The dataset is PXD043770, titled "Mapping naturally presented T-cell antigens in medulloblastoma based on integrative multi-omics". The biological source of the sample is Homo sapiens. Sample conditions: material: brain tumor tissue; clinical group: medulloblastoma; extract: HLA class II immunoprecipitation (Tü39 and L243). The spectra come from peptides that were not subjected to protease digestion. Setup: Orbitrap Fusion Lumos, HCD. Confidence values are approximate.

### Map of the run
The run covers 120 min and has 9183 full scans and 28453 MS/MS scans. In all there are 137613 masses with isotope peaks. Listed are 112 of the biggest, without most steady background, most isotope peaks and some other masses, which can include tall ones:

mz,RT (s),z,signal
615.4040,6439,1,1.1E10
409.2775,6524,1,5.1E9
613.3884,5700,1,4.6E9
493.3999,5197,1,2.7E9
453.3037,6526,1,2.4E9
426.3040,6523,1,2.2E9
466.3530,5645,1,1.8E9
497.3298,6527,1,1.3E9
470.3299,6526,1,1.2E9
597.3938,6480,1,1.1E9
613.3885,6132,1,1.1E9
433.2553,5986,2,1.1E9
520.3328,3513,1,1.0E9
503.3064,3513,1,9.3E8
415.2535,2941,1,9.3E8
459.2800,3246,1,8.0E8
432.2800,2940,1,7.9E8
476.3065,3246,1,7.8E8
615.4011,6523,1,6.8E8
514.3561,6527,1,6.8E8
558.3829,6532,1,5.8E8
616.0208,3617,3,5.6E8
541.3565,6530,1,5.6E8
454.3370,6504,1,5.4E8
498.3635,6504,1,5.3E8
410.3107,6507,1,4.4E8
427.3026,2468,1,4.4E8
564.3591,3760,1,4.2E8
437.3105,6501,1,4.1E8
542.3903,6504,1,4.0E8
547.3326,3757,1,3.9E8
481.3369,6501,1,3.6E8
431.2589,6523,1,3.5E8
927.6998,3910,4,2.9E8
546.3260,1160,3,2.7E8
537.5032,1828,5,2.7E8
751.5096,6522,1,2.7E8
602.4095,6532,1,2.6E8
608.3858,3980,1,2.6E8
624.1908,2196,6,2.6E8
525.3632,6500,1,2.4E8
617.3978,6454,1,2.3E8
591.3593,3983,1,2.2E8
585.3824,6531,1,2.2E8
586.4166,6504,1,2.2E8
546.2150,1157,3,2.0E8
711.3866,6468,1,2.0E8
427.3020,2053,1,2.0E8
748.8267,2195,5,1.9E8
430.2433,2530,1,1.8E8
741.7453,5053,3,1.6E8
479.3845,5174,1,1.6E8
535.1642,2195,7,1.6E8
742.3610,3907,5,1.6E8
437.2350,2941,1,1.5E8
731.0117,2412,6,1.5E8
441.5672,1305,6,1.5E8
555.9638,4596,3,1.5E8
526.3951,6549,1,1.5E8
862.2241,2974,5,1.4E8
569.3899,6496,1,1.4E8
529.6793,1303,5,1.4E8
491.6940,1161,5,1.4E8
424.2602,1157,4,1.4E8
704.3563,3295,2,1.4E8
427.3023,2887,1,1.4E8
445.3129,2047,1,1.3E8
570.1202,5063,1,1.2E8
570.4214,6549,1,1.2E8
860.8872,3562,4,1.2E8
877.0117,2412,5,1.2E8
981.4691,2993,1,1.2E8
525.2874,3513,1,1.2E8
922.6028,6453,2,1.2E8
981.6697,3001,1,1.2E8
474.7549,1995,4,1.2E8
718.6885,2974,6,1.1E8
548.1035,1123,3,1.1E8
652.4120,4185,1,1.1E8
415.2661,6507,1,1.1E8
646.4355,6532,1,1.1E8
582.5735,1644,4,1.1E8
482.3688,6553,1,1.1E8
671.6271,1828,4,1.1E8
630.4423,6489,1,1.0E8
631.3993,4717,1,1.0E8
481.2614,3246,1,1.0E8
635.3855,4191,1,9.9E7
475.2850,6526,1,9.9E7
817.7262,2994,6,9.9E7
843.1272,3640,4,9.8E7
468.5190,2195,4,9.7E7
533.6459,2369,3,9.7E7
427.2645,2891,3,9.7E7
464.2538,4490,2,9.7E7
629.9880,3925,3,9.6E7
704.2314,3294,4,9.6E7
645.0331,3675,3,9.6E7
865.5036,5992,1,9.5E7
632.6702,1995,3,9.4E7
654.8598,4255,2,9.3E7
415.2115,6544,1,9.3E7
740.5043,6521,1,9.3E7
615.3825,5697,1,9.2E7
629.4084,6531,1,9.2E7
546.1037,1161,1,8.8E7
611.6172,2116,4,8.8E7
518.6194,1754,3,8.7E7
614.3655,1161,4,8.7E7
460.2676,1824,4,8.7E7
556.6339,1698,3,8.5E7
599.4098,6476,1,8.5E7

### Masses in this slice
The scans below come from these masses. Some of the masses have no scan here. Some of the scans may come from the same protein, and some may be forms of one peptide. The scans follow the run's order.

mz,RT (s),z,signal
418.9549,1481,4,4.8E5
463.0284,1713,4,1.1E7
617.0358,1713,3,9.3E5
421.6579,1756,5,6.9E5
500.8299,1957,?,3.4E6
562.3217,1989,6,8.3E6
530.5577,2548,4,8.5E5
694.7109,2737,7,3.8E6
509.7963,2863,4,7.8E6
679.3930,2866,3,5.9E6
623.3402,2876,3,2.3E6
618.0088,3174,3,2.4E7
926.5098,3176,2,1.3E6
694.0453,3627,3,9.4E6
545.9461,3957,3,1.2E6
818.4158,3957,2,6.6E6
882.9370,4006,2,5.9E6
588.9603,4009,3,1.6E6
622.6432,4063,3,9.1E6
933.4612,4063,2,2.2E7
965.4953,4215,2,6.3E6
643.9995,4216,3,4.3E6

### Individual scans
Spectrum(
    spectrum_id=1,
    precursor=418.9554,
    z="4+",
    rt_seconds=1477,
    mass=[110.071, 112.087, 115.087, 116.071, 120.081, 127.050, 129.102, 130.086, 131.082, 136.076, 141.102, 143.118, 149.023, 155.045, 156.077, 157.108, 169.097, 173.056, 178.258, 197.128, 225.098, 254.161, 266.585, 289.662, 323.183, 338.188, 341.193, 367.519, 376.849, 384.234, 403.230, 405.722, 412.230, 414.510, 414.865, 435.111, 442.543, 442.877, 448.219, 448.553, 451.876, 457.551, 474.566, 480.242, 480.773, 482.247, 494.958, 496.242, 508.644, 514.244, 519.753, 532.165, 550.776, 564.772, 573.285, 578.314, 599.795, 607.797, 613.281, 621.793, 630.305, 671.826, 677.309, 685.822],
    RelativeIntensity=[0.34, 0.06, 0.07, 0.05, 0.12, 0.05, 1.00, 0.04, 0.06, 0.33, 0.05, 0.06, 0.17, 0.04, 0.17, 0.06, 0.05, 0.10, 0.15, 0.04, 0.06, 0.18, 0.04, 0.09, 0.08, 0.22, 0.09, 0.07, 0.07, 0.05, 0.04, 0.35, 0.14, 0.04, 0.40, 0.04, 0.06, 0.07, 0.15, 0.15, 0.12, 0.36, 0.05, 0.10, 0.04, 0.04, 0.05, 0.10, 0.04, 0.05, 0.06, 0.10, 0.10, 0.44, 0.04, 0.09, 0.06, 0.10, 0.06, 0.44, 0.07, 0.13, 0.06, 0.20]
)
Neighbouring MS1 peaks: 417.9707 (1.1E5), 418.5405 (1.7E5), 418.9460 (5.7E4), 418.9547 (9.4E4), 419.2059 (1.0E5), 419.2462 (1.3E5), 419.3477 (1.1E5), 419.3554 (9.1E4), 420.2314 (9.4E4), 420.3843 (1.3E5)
Top candidate: RPSAYMREHNQLNG
Certainty: 0.99
From: Transmembrane glycoprotein NMB (GPNMB, Q14956)
Ions assigned: 110.071 -> imm(H) | 112.087 -> imm(R-NH3) | 136.076 -> imm(Y) | 173.056 -> y2-NH3 | 254.161 -> b2 | 323.183 -> b3-H2O | 341.193 -> b3 | 376.849 -> b9^3+ | 384.234 -> a4 | 412.230 -> b4 | 414.865 -> b10^3+ | 457.551 -> b11^3+ | 496.242 -> b8^2+ | 564.772 -> b9^2+ | 613.281 -> b10-NH3^2+ | 621.793 -> b10^2+ | 677.309 -> b11-NH3^2+ | 685.822 -> b11^2+

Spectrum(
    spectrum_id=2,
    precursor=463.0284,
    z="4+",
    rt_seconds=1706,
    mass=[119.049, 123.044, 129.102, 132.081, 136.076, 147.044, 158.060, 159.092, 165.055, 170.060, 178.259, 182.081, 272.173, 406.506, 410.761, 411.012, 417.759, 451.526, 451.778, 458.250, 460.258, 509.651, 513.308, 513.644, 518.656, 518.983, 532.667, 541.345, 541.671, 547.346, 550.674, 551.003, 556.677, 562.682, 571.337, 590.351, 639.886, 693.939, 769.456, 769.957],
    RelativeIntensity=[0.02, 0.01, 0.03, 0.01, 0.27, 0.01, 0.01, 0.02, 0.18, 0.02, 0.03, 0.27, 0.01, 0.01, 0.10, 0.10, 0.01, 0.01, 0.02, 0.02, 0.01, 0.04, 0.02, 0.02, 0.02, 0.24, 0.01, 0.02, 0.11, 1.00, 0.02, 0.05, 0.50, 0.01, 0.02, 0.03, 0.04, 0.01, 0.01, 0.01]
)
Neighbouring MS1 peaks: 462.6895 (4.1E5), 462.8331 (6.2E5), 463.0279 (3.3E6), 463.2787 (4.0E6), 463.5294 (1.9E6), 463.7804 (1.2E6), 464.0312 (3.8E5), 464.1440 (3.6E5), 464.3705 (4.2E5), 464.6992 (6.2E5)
Top candidate: PRGFLVKRTKRTGGLY
Certainty: 0.90
From: Insulinoma-associated protein 2 (INSM2, Q96T92)
Ions assigned: 136.076 -> imm(Y) | 182.081 -> y1 | 458.250 -> b4 | 513.644 -> y13^3+ | 518.983 -> b14^3+ | 556.677 -> b15^3+ | 571.337 -> b5 | 590.351 -> y10^2+ | 639.886 -> y11^2+ | 769.456 -> b14-NH3^2+ | 769.957 -> y13^2+

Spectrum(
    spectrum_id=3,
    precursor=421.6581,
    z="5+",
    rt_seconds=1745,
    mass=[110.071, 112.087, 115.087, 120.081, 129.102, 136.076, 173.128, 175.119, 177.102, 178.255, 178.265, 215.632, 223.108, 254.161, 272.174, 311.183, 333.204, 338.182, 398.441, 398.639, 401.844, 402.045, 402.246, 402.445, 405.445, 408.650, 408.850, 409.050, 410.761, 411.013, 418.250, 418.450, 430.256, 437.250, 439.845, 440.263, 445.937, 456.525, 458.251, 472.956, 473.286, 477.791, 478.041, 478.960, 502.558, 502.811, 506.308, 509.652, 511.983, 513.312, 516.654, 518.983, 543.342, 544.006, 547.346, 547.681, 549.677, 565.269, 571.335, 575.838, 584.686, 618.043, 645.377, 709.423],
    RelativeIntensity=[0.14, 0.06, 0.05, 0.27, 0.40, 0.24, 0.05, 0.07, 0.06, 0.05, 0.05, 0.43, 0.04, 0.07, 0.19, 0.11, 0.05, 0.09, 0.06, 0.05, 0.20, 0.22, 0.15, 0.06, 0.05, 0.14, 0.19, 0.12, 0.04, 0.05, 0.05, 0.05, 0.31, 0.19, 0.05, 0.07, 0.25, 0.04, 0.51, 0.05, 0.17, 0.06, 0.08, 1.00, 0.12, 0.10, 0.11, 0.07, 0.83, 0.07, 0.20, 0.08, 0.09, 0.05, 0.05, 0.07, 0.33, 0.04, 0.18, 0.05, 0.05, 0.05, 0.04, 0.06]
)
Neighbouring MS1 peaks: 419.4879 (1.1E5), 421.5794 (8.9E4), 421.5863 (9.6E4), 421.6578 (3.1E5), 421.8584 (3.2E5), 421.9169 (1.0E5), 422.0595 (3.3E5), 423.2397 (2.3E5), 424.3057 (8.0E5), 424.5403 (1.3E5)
Compared with scan 2, this peptide measures about 255.17 Da heavier. The peaks in common include scan 2's b4, b5 and b14^3+. Shifted by that mass: that scan's y1 to 437.250 (y3 here).
Top candidate: PRGFLVKRTKRTGGLYRV
Certainty: 0.90
From: Insulinoma-associated protein 2 (INSM2, Q96T92)
Ions assigned: 112.087 -> imm(R-NH3) | 120.081 -> imm(F) | 136.076 -> imm(Y) | 254.161 -> b2 | 311.183 -> b3 | 402.246 -> y17^5+ | 402.445 -> y17^5+ isotope | 418.250 -> precursor-NH3^5+ | 418.450 -> precursor-NH3^5+ isotope | 430.256 -> a4 | 437.250 -> y3 | 458.251 -> b4 | 478.960 -> y12^3+ | 511.983 -> y13^3+ | 518.983 -> b14^3+ | 543.342 -> a5 | 549.677 -> y14^3+ | 571.335 -> b5 | 575.838 -> y10^2+ | 645.377 -> y11-NH3^2+ | 709.423 -> y12-NH3^2+

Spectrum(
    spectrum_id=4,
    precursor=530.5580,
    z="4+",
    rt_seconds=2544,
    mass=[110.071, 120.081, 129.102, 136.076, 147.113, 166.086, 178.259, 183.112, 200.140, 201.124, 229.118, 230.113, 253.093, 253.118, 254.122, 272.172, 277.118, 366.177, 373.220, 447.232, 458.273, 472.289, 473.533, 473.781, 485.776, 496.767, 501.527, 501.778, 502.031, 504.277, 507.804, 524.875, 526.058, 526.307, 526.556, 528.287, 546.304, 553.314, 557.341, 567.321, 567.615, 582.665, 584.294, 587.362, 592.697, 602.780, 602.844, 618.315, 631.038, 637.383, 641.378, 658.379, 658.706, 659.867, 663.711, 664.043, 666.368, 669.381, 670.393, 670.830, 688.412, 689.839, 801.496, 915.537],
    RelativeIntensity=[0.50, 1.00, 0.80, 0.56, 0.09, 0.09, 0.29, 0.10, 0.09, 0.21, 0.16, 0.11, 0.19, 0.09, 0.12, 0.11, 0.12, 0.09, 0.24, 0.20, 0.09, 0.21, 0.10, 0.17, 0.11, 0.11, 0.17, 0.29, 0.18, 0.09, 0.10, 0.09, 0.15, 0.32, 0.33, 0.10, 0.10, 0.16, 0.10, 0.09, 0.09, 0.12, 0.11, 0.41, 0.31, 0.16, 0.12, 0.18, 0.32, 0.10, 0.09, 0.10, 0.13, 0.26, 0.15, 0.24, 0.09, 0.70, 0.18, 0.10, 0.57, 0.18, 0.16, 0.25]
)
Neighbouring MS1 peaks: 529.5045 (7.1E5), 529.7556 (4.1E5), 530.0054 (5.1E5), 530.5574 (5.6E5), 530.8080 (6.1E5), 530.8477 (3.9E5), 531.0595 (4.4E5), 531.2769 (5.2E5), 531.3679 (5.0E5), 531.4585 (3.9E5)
Top candidate: IDDHRAGKIVVNLTGRLNK
Certainty: 0.99
From: Small ribosomal subunit protein uS8 (RPS15A, P62244)
Ions assigned: 110.071 -> imm(H) | 129.102 -> y1-H2O | 147.113 -> y1 | 201.124 -> a2 | 229.118 -> b2 | 253.093 -> int DH | 447.232 -> b8^2+ | 458.273 -> y8^2+ | 473.533 -> y17^4+ | 473.781 -> y17^4+ isotope | 507.804 -> y9^2+ | 526.058 -> precursor-H2O^4+ | 526.307 -> precursor-NH3^4+ | 526.556 -> precursor-NH3^4+ isotope | 553.314 -> b10^2+ | 557.341 -> y10^2+ | 582.665 -> b16^3+ | 587.362 -> y5 | 592.697 -> y16^3+ | 602.844 -> b11^2+ | 631.038 -> y17^3+ | 658.379 -> b18^3+ | 659.867 -> b12^2+ | 669.381 -> y18^3+ | 688.412 -> y6 | 801.496 -> y7 | 915.537 -> y8

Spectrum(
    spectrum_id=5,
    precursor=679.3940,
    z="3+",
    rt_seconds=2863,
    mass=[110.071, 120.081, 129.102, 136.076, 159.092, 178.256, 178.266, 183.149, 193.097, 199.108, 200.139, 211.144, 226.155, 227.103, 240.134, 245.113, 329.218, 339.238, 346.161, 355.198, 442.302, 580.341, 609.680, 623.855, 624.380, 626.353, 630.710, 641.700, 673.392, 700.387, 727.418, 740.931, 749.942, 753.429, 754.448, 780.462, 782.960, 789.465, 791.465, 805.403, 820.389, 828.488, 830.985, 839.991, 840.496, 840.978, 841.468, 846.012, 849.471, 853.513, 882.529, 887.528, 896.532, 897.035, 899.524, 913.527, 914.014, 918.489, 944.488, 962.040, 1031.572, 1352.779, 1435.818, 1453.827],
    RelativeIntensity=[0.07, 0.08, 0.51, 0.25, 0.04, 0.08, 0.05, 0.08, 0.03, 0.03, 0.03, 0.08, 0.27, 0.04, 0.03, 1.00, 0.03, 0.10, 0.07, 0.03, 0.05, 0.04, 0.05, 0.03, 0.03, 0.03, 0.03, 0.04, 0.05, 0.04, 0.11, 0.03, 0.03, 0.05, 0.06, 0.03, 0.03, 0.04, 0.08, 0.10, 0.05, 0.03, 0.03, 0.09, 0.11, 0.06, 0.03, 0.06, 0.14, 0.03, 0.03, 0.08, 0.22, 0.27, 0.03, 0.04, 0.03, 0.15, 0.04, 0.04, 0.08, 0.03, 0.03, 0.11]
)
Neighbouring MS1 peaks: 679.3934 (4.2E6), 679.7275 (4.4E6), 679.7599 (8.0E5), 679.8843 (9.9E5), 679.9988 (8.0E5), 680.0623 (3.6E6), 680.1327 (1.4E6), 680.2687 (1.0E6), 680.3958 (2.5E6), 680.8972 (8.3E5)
Top candidate: LPKPEKSLAKVEKELTPE
Certainty: 0.90
From: Antithrombin-III (SERPINC1, P01008)
Ions assigned: 183.149 -> a2 | 199.108 -> int TP | 200.139 -> int AK | 211.144 -> b2 | 226.155 -> int PK | 227.103 -> y2-H2O | 245.113 -> y2 | 329.218 -> int KSL | 339.238 -> b3 | 346.161 -> y3 | 355.198 -> int KPE | 580.341 -> int PKPEK | 626.353 -> int PEKSLA | 641.700 -> y17^3+ | 673.392 -> precursor-H2O^3+ | 727.418 -> y13-H2O^2+ | 780.462 -> b7 | 789.465 -> b14^2+ | 846.012 -> b15^2+ | 849.471 -> y15^2+ | 887.528 -> b16-H2O^2+ | 896.532 -> b16^2+ | 897.035 -> b16^2+ isotope | 944.488 -> y8 | 962.040 -> y17^2+ | 1453.827 -> y13-H2O

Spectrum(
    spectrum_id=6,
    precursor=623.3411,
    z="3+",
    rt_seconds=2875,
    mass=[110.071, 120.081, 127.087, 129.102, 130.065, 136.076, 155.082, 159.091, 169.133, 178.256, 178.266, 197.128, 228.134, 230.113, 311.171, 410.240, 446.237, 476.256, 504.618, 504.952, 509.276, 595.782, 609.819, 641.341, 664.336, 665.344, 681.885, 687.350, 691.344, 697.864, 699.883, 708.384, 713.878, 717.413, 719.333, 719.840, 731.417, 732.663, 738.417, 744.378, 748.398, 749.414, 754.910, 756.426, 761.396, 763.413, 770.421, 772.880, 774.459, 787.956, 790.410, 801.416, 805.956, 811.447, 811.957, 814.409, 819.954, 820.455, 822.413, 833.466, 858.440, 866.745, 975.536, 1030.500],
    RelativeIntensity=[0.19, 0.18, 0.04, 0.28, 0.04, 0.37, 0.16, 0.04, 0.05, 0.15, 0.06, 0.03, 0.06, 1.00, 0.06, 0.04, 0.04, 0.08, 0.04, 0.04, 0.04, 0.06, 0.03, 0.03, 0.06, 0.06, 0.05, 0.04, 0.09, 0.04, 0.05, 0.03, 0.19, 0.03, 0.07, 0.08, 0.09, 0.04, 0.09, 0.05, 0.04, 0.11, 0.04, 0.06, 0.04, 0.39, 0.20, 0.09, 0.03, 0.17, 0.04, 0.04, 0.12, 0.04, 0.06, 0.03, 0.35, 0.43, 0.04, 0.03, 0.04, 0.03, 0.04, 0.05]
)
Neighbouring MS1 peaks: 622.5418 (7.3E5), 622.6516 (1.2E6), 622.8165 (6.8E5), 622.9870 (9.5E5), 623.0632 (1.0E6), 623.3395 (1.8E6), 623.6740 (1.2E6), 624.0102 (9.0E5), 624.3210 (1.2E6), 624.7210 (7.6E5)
Top candidate: VPGGVKTIEANGRM[Oxidation]VIPGG
Certainty: 0.90
From: Dihydropyrimidinase-related protein 1 (CRMP1, Q14194)
Ions assigned: 169.133 -> a2 | 197.128 -> b2 | 230.113 -> y3 | 311.171 -> b4 | 410.240 -> b5 | 713.878 -> b14^2+ | 763.413 -> b15^2+ | 770.421 -> y15-H2O^2+ | 811.447 -> b16-NH3^2+ | 819.954 -> b16^2+ | 820.455 -> b16^2+ isotope

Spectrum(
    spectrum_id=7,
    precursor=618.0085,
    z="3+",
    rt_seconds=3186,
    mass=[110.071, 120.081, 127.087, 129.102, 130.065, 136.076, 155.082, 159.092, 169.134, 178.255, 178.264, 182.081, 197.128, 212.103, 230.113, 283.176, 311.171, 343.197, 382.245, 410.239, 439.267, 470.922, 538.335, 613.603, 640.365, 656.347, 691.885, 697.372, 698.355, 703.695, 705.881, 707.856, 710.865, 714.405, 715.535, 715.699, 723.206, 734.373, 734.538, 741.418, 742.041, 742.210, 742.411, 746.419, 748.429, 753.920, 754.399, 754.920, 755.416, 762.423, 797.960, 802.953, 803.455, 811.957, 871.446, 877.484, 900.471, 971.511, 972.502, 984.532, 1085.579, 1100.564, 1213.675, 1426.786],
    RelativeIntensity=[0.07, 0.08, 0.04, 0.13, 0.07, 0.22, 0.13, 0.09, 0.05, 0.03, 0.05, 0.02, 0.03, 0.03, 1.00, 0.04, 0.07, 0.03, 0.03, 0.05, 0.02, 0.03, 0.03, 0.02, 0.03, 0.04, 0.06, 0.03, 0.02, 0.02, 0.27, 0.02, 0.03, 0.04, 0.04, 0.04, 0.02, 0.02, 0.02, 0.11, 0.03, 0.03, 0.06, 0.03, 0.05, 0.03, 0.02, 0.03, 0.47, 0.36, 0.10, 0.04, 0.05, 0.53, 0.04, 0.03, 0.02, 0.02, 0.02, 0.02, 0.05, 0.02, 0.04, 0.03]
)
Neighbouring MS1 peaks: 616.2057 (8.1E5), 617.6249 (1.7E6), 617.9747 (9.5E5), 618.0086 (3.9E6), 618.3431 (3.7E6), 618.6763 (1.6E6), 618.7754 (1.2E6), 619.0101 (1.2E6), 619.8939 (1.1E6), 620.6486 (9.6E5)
Against scan 6, this peptide measures about 16.00 Da lighter. Recurring here: scan 6's b2, b4, b5 and y3. Shifted by that mass, divided by the ion's charge: scan 6's b14^2+ to 705.881, b15^2+ to 755.416, b16^2+ to 811.957.
Top candidate: VPGGVKTIEANGRMVIPGG
Certainty: 0.99
From: Dihydropyrimidinase-related protein 1 (CRMP1, Q14194)
Ions assigned: 127.087 -> int PG-CO | 155.082 -> int PG | 169.134 -> a2 | 197.128 -> b2 | 212.103 -> y3-H2O | 230.113 -> y3 | 283.176 -> a4 | 311.171 -> b4 | 343.197 -> y4 | 382.245 -> a5 | 410.239 -> b5 | 439.267 -> int PGGVK | 538.335 -> b6 | 640.365 -> b13^2+ | 697.372 -> b14-NH3^2+ | 705.881 -> b14^2+ | 746.419 -> b15-H2O^2+ | 755.416 -> b15^2+ | 762.423 -> y15-H2O^2+ | 802.953 -> b16-H2O^2+ | 803.455 -> b16-H2O^2+ isotope | 811.957 -> b16^2+ | 900.471 -> y9 | 971.511 -> y10 | 1100.564 -> y11

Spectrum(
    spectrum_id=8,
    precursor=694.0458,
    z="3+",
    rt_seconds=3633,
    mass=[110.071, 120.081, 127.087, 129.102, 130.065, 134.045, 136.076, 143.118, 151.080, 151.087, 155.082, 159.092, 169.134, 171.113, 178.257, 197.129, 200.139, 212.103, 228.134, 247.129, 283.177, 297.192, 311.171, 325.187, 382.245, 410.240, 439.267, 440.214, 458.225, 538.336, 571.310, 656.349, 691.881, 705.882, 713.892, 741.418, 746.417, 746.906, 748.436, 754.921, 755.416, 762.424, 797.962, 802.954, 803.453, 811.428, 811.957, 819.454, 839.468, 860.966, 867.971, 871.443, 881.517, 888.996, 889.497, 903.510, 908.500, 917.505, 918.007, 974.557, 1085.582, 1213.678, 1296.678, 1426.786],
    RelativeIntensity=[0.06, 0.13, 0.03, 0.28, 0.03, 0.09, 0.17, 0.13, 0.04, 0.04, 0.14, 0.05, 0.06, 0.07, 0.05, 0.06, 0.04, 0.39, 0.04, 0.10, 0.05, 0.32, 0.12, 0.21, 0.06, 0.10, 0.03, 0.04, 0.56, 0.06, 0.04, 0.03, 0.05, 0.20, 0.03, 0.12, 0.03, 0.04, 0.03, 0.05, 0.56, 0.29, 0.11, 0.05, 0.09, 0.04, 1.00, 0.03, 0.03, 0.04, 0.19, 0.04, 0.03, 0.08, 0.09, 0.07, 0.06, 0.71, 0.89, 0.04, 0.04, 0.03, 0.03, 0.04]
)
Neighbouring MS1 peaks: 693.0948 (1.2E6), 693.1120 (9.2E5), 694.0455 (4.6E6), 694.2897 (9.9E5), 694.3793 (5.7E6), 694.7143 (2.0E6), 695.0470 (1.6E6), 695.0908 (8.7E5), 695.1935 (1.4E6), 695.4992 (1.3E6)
Relative to scan 7, the neutral mass is about 228.11 Da heavier. Recurring here: scan 7's b2, b4, b5, b6, b14^2+, b15^2+ and b16^2+. Moved by the same mass: scan 7's y3 to 458.225 (y5 here), y4 to 571.310 (y6 here).
Top candidate: VPGGVKTIEANGRMVIPGGID
Certainty: 0.98
From: Dihydropyrimidinase-related protein 1 (CRMP1, Q14194)
Ions assigned: 127.087 -> int PG-CO | 134.045 -> y1 | 143.118 -> int GI-CO | 155.082 -> int PG | 169.134 -> a2 | 171.113 -> int GI | 197.129 -> b2 | 212.103 -> int PGG | 228.134 -> int GGI | 247.129 -> y2 | 283.177 -> a4 | 311.171 -> b4 | 325.187 -> int IPGG | 382.245 -> a5 | 410.240 -> b5 | 439.267 -> int PGGVK | 440.214 -> y5-H2O | 458.225 -> y5 | 538.336 -> b6 | 571.310 -> y6 | 705.882 -> b14^2+ | 746.417 -> b15-H2O^2+ | 746.906 -> b15-NH3^2+ | 755.416 -> b15^2+ | 802.954 -> b16-H2O^2+ | 803.453 -> b16-H2O^2+ isotope | 811.957 -> b16^2+ | 881.517 -> b9 | 888.996 -> b18^2+ | 889.497 -> b18^2+ isotope | 908.500 -> b19-H2O^2+ | 917.505 -> b19^2+ | 918.007 -> b19^2+ isotope

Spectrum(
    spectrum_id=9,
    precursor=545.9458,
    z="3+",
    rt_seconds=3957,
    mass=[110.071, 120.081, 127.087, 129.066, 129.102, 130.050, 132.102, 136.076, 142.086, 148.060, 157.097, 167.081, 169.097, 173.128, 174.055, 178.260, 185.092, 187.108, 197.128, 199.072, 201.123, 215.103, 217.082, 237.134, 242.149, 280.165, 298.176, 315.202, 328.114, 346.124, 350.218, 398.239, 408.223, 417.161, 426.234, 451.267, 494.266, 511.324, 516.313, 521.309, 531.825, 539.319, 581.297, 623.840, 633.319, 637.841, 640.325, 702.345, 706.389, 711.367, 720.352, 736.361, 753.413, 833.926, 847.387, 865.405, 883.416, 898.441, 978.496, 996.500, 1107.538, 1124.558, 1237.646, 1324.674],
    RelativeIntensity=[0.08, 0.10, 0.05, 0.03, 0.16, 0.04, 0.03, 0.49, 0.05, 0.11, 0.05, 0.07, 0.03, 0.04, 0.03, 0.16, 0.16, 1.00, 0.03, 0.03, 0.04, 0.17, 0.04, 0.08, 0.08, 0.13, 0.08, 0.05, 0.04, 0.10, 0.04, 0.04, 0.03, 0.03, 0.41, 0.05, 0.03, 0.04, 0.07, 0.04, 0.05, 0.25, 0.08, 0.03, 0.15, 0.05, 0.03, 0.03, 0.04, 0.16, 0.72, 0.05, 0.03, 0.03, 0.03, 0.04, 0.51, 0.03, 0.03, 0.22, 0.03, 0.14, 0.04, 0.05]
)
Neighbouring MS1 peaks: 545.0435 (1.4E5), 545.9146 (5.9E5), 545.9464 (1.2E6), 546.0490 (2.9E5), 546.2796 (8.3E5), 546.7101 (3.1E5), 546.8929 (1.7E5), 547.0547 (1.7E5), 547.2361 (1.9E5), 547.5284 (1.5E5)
Top candidate: DVPSIQIYSSRELE
Certainty: 0.99
From: CLIP-associating protein 2 (CLASP2, O75122)
Ions assigned: 130.050 -> y1-H2O | 136.076 -> imm(Y) | 148.060 -> y1 | 157.097 -> int PS-CO | 167.081 -> int PS-H2O | 173.128 -> int SI-CO | 185.092 -> int PS | 187.108 -> a2 | 197.128 -> int VP | 201.123 -> int SI | 215.103 -> b2 | 242.149 -> int IQ | 280.165 -> int PSI-H2O | 298.176 -> int PSI | 426.234 -> int PSIQ | 494.266 -> b5-H2O | 539.319 -> int PSIQI | 633.319 -> y5 | 640.325 -> b6 | 702.345 -> y6-H2O | 711.367 -> y12^2+ | 720.352 -> y6 | 753.413 -> b7 | 865.405 -> y7-H2O | 883.416 -> y7 | 978.496 -> y8-H2O | 996.500 -> y8 | 1107.538 -> y9-NH3 | 1124.558 -> y9 | 1237.646 -> y10 | 1324.674 -> y11

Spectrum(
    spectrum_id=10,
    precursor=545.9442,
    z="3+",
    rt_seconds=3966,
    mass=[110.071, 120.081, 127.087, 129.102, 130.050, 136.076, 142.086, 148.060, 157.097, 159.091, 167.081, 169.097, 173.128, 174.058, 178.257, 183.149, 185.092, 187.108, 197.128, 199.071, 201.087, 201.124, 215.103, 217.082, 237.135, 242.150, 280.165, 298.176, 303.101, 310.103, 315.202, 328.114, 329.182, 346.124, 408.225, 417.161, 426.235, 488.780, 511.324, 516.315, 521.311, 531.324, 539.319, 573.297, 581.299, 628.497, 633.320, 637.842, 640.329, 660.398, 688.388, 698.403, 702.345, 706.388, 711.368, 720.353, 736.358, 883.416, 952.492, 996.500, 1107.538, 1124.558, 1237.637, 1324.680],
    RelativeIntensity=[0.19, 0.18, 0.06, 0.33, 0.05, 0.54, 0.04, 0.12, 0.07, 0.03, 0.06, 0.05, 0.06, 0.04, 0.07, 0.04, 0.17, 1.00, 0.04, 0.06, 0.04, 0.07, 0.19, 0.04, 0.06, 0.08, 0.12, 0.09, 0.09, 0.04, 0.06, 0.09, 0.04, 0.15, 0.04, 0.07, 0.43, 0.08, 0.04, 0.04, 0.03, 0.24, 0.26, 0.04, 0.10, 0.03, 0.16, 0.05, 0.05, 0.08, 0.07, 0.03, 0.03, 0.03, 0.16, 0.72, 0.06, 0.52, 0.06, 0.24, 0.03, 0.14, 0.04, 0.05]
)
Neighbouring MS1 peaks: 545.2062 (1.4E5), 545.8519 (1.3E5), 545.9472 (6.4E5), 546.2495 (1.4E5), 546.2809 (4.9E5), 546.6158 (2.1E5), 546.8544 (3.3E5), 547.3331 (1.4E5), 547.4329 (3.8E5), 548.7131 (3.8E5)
The same precursor as scan 9 and at about the same time. Recurring here: scan 9's y5, y6, y7, y8, y9, y10, y11 and y12^2+.
Top candidate: DVPSIQIYSSRELE
Certainty: 0.99
From: CLIP-associating protein 2 (CLASP2, O75122)
Ions assigned: 130.050 -> y1-H2O | 136.076 -> imm(Y) | 148.060 -> y1 | 157.097 -> int PS-CO | 167.081 -> int PS-H2O | 173.128 -> int SI-CO | 185.092 -> int PS | 187.108 -> a2 | 197.128 -> int VP | 201.124 -> int SI | 215.103 -> b2 | 242.150 -> int IQ | 280.165 -> int PSI-H2O | 298.176 -> int PSI | 329.182 -> int SIQ | 426.235 -> int PSIQ | 539.319 -> int PSIQI | 633.320 -> y5 | 640.329 -> b6 | 702.345 -> y6-H2O | 711.368 -> y12^2+ | 720.353 -> y6 | 883.416 -> y7 | 996.500 -> y8 | 1107.538 -> y9-NH3 | 1124.558 -> y9 | 1237.637 -> y10 | 1324.680 -> y11

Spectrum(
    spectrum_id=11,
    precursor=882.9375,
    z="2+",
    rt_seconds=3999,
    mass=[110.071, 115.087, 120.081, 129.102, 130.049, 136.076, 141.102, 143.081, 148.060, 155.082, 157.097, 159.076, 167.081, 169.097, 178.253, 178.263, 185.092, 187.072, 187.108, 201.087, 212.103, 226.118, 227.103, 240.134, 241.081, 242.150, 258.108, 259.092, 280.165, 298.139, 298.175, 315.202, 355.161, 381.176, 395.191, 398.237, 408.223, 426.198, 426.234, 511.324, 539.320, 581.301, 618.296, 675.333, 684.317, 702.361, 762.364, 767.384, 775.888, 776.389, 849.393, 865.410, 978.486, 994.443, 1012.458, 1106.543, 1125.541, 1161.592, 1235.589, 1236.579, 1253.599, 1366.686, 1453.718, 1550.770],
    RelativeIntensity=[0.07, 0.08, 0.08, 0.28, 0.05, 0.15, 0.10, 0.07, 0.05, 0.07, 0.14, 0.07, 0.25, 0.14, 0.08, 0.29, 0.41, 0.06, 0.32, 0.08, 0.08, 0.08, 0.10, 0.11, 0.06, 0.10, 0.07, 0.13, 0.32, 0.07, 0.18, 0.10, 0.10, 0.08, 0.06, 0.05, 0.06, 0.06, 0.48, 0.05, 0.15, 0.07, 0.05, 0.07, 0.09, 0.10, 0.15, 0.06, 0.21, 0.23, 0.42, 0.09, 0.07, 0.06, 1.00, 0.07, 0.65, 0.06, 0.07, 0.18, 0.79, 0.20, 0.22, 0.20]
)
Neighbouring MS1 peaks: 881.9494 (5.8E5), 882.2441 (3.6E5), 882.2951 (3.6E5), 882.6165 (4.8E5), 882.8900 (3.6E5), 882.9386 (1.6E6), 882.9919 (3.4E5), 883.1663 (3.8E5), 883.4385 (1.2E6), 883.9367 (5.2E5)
Against scan 9, this peptide measures about 129.04 Da heavier. Shared peaks include that scan's y1. Moved by the same mass: that scan's y5 to 762.364 (y6 here), y6 to 849.393 (y7 here), y7 to 1012.458 (y8 here), y8 to 1125.541 (y9 here), y9 to 1253.599 (y10 here).
Top candidate: DVPSIQIYSSRELEE
Certainty: 0.99
From: CLIP-associating protein 2 (CLASP2, O75122)
Ions assigned: 130.049 -> y1-H2O | 136.076 -> imm(Y) | 148.060 -> y1 | 157.097 -> int PS-CO | 167.081 -> int PS-H2O | 185.092 -> int PS | 187.108 -> a2 | 242.150 -> int IQ | 259.092 -> y2-H2O | 280.165 -> int PSI-H2O | 298.175 -> int PSI | 381.176 -> b4-H2O | 426.234 -> int PSIQ | 539.320 -> int PSIQI | 618.296 -> y10-H2O^2+ | 675.333 -> y5 | 762.364 -> y6 | 775.888 -> y13^2+ | 776.389 -> y13^2+ isotope | 849.393 -> y7 | 994.443 -> y8-H2O | 1012.458 -> y8 | 1125.541 -> y9 | 1235.589 -> y10-H2O | 1236.579 -> y10-NH3 | 1253.599 -> y10 | 1366.686 -> y11 | 1453.718 -> y12 | 1550.770 -> y13

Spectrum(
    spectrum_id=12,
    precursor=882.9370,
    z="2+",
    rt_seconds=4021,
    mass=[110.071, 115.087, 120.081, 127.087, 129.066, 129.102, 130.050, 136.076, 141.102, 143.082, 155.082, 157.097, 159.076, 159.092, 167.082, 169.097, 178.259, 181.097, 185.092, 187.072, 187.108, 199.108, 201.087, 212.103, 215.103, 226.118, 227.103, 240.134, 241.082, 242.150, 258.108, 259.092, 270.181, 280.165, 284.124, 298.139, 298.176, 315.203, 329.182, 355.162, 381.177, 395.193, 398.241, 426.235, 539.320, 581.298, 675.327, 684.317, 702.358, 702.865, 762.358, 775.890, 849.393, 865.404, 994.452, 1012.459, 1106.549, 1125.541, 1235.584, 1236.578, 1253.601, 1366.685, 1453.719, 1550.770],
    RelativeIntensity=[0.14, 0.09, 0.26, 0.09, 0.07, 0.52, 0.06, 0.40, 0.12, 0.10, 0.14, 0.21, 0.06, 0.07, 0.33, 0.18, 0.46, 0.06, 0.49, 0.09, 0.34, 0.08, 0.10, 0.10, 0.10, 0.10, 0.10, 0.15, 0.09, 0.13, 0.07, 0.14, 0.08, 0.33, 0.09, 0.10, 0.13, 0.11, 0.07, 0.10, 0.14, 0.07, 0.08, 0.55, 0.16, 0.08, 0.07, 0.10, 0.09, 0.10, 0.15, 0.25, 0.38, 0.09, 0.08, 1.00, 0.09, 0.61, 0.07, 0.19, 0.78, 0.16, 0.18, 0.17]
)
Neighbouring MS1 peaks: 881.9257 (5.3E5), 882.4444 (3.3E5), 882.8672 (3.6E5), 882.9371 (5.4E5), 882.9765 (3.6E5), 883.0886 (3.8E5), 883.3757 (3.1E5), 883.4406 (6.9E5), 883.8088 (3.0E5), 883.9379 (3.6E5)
The same precursor as scan 11 and at about the same time. The peaks in common include scan 11's y7, y8, y9, y10, y11, y12, y13 and y13^2+.
Top candidate: DVPSIQIYSSRELEE
Certainty: 0.99
From: CLIP-associating protein 2 (CLASP2, O75122)
Ions assigned: 130.050 -> y1-H2O | 136.076 -> imm(Y) | 157.097 -> int PS-CO | 167.082 -> int PS-H2O | 185.092 -> int PS | 187.108 -> a2 | 215.103 -> b2 | 242.150 -> int IQ | 259.092 -> y2-H2O | 280.165 -> int PSI-H2O | 298.176 -> int PSI | 329.182 -> int SIQ | 381.177 -> b4-H2O | 426.235 -> int PSIQ | 539.320 -> int PSIQI | 675.327 -> y5 | 762.358 -> y6 | 775.890 -> y13^2+ | 849.393 -> y7 | 994.452 -> y8-H2O | 1012.459 -> y8 | 1125.541 -> y9 | 1235.584 -> y10-H2O | 1236.578 -> y10-NH3 | 1253.601 -> y10 | 1366.685 -> y11 | 1453.719 -> y12 | 1550.770 -> y13

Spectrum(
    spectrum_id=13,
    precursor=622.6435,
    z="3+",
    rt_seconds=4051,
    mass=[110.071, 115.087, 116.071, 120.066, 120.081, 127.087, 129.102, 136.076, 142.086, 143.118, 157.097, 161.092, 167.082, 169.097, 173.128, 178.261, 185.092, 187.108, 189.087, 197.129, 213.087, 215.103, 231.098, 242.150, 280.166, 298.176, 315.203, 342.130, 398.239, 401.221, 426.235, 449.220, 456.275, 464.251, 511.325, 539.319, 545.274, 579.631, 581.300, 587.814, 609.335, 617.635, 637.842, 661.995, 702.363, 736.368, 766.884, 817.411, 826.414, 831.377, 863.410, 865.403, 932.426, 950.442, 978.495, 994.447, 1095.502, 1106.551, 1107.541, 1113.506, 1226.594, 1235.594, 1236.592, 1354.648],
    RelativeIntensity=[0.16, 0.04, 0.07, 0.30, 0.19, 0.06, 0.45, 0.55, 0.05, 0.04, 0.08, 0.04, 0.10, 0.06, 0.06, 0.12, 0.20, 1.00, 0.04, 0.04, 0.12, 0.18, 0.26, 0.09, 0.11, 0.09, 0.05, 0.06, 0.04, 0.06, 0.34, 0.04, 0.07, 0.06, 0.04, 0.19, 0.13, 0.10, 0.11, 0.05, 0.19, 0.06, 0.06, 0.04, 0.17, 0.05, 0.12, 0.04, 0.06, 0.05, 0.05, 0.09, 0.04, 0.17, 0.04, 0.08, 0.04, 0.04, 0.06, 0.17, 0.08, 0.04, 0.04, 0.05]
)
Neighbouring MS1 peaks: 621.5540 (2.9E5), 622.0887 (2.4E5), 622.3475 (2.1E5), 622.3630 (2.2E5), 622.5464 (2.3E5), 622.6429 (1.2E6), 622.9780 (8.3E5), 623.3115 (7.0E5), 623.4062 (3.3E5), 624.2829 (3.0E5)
Relative to scan 11, the neutral mass is about 101.05 Da heavier. Shifted by that mass: that scan's y6 to 863.410 (y7 here), y7 to 950.442 (y8 here), y8 to 1113.506 (y9 here), y9 to 1226.594 (y10 here), y10 to 1354.648 (y11 here).
Top candidate: DVPSIQIYSSRELEET
Certainty: 0.90
From: CLIP-associating protein 2 (CLASP2, O75122)
Ions assigned: 120.066 -> y1 | 136.076 -> imm(Y) | 157.097 -> int PS-CO | 167.082 -> int PS-H2O | 185.092 -> int PS | 187.108 -> a2 | 197.129 -> int VP | 215.103 -> b2 | 231.098 -> y2-H2O | 242.150 -> int IQ | 280.166 -> int PSI-H2O | 298.176 -> int PSI | 426.235 -> int PSIQ | 539.319 -> int PSIQI | 736.368 -> b13-NH3^2+ | 817.411 -> y14-H2O^2+ | 826.414 -> y14^2+ | 863.410 -> y7 | 932.426 -> y8-H2O | 950.442 -> y8 | 1095.502 -> y9-H2O | 1113.506 -> y9 | 1226.594 -> y10 | 1354.648 -> y11

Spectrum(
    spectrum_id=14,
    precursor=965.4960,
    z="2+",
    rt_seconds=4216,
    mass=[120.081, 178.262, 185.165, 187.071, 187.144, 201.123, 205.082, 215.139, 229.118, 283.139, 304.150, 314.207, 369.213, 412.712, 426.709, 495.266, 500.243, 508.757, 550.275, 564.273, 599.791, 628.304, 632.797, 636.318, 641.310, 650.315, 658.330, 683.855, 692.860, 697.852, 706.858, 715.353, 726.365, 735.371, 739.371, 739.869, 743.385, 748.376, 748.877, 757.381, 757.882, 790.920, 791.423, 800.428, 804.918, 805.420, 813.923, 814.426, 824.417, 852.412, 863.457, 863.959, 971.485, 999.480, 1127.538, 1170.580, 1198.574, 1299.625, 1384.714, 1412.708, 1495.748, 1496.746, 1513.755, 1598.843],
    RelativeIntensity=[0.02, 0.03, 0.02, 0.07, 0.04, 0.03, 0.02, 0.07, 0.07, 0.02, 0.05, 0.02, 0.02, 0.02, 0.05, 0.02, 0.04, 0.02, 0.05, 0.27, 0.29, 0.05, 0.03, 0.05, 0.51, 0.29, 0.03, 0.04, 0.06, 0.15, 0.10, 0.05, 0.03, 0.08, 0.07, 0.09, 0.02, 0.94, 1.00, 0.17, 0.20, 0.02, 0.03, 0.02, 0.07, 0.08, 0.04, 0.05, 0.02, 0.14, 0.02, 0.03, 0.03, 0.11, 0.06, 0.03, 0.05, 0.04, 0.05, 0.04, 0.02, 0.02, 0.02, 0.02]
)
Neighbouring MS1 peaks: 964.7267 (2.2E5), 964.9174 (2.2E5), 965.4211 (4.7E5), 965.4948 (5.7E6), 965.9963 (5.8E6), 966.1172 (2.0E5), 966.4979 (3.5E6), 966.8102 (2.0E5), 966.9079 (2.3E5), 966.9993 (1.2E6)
Top candidate: [Gln->pyro-Glu]-QINRYGHFQATITIVEG
Certainty: 0.99
From: Transmembrane glycoprotein NMB (GPNMB, Q14956)
Ions assigned: 120.081 -> imm(F) | 187.071 -> y2-H2O | 187.144 -> int TI-CO | 201.123 -> int VE-CO | 205.082 -> y2 | 215.139 -> int TI | 229.118 -> int VE | 304.150 -> y3 | 314.207 -> int TIV | 495.266 -> b4 | 500.243 -> b8^2+ | 564.273 -> b9^2+ | 599.791 -> b10^2+ | 641.310 -> b5-NH3 | 650.315 -> b11^2+ | 658.330 -> b5 | 697.852 -> b12-H2O^2+ | 706.858 -> b12^2+ | 715.353 -> b6 | 748.376 -> b13-H2O^2+ | 748.877 -> b13-H2O^2+ isotope | 757.381 -> b13^2+ | 757.882 -> b13^2+ isotope | 804.918 -> b14-H2O^2+ | 805.420 -> b14-H2O^2+ isotope | 813.923 -> b14^2+ | 814.426 -> b14^2+ isotope | 824.417 -> a7 | 852.412 -> b7 | 863.457 -> b15^2+ | 863.959 -> b15^2+ isotope | 971.485 -> a8 | 999.480 -> b8 | 1127.538 -> b9 | 1170.580 -> a10 | 1198.574 -> b10 | 1299.625 -> b11 | 1384.714 -> a12 | 1412.708 -> b12 | 1495.748 -> b13-H2O | 1496.746 -> b13-H2O isotope | 1513.755 -> b13

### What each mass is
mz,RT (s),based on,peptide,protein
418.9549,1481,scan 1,RPSAYMREHNQLNG,GPNMB
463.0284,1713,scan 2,PRGFLVKRTKRTGGLY,INSM2
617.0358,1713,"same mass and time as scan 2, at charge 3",PRGFLVKRTKRTGGLY,INSM2
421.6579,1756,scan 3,PRGFLVKRTKRTGGLYRV,INSM2
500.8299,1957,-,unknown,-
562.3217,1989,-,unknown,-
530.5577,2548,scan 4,IDDHRAGKIVVNLTGRLNK,RPS15A
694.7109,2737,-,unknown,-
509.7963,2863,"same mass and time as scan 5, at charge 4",LPKPEKSLAKVEKELTPE,SERPINC1
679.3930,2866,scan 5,LPKPEKSLAKVEKELTPE,SERPINC1
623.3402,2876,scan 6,VPGGVKTIEANGRM[Oxidation]VIPGG,CRMP1
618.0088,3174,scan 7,VPGGVKTIEANGRMVIPGG,CRMP1
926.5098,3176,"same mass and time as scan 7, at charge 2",VPGGVKTIEANGRMVIPGG,CRMP1
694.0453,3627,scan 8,VPGGVKTIEANGRMVIPGGID,CRMP1
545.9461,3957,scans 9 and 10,DVPSIQIYSSRELE,CLASP2
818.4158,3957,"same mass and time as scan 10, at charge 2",DVPSIQIYSSRELE,CLASP2
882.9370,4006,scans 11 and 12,DVPSIQIYSSRELEE,CLASP2
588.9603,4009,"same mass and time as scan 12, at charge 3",DVPSIQIYSSRELEE,CLASP2
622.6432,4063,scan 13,DVPSIQIYSSRELEET,CLASP2
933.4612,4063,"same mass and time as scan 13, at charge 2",DVPSIQIYSSRELEET,CLASP2
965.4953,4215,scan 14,[Gln->pyro-Glu]-QINRYGHFQATITIVEG,GPNMB
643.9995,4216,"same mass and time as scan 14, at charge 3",[Gln->pyro-Glu]-QINRYGHFQATITIVEG,GPNMB

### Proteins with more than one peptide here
- Scans 1 and 14: 2 peptides of Transmembrane glycoprotein NMB (GPNMB, Q14956). These scans cover residues 33-46 and 370-386 of its 572 residues.
- Scans 2 and 3: 2 peptides of Insulinoma-associated protein 2 (INSM2, Q96T92). These scans cover residues 2-19 of its 566 residues.
- Scans 6, 7 and 8: 2 peptides of Dihydropyrimidinase-related protein 1 (CRMP1, Q14194). These scans cover residues 51-71 of its 572 residues.
- Scans 9, 10, 11, 12 and 13: 3 peptides of CLIP-associating protein 2 (CLASP2, O75122). These scans cover residues 76-91 of its 1294 residues.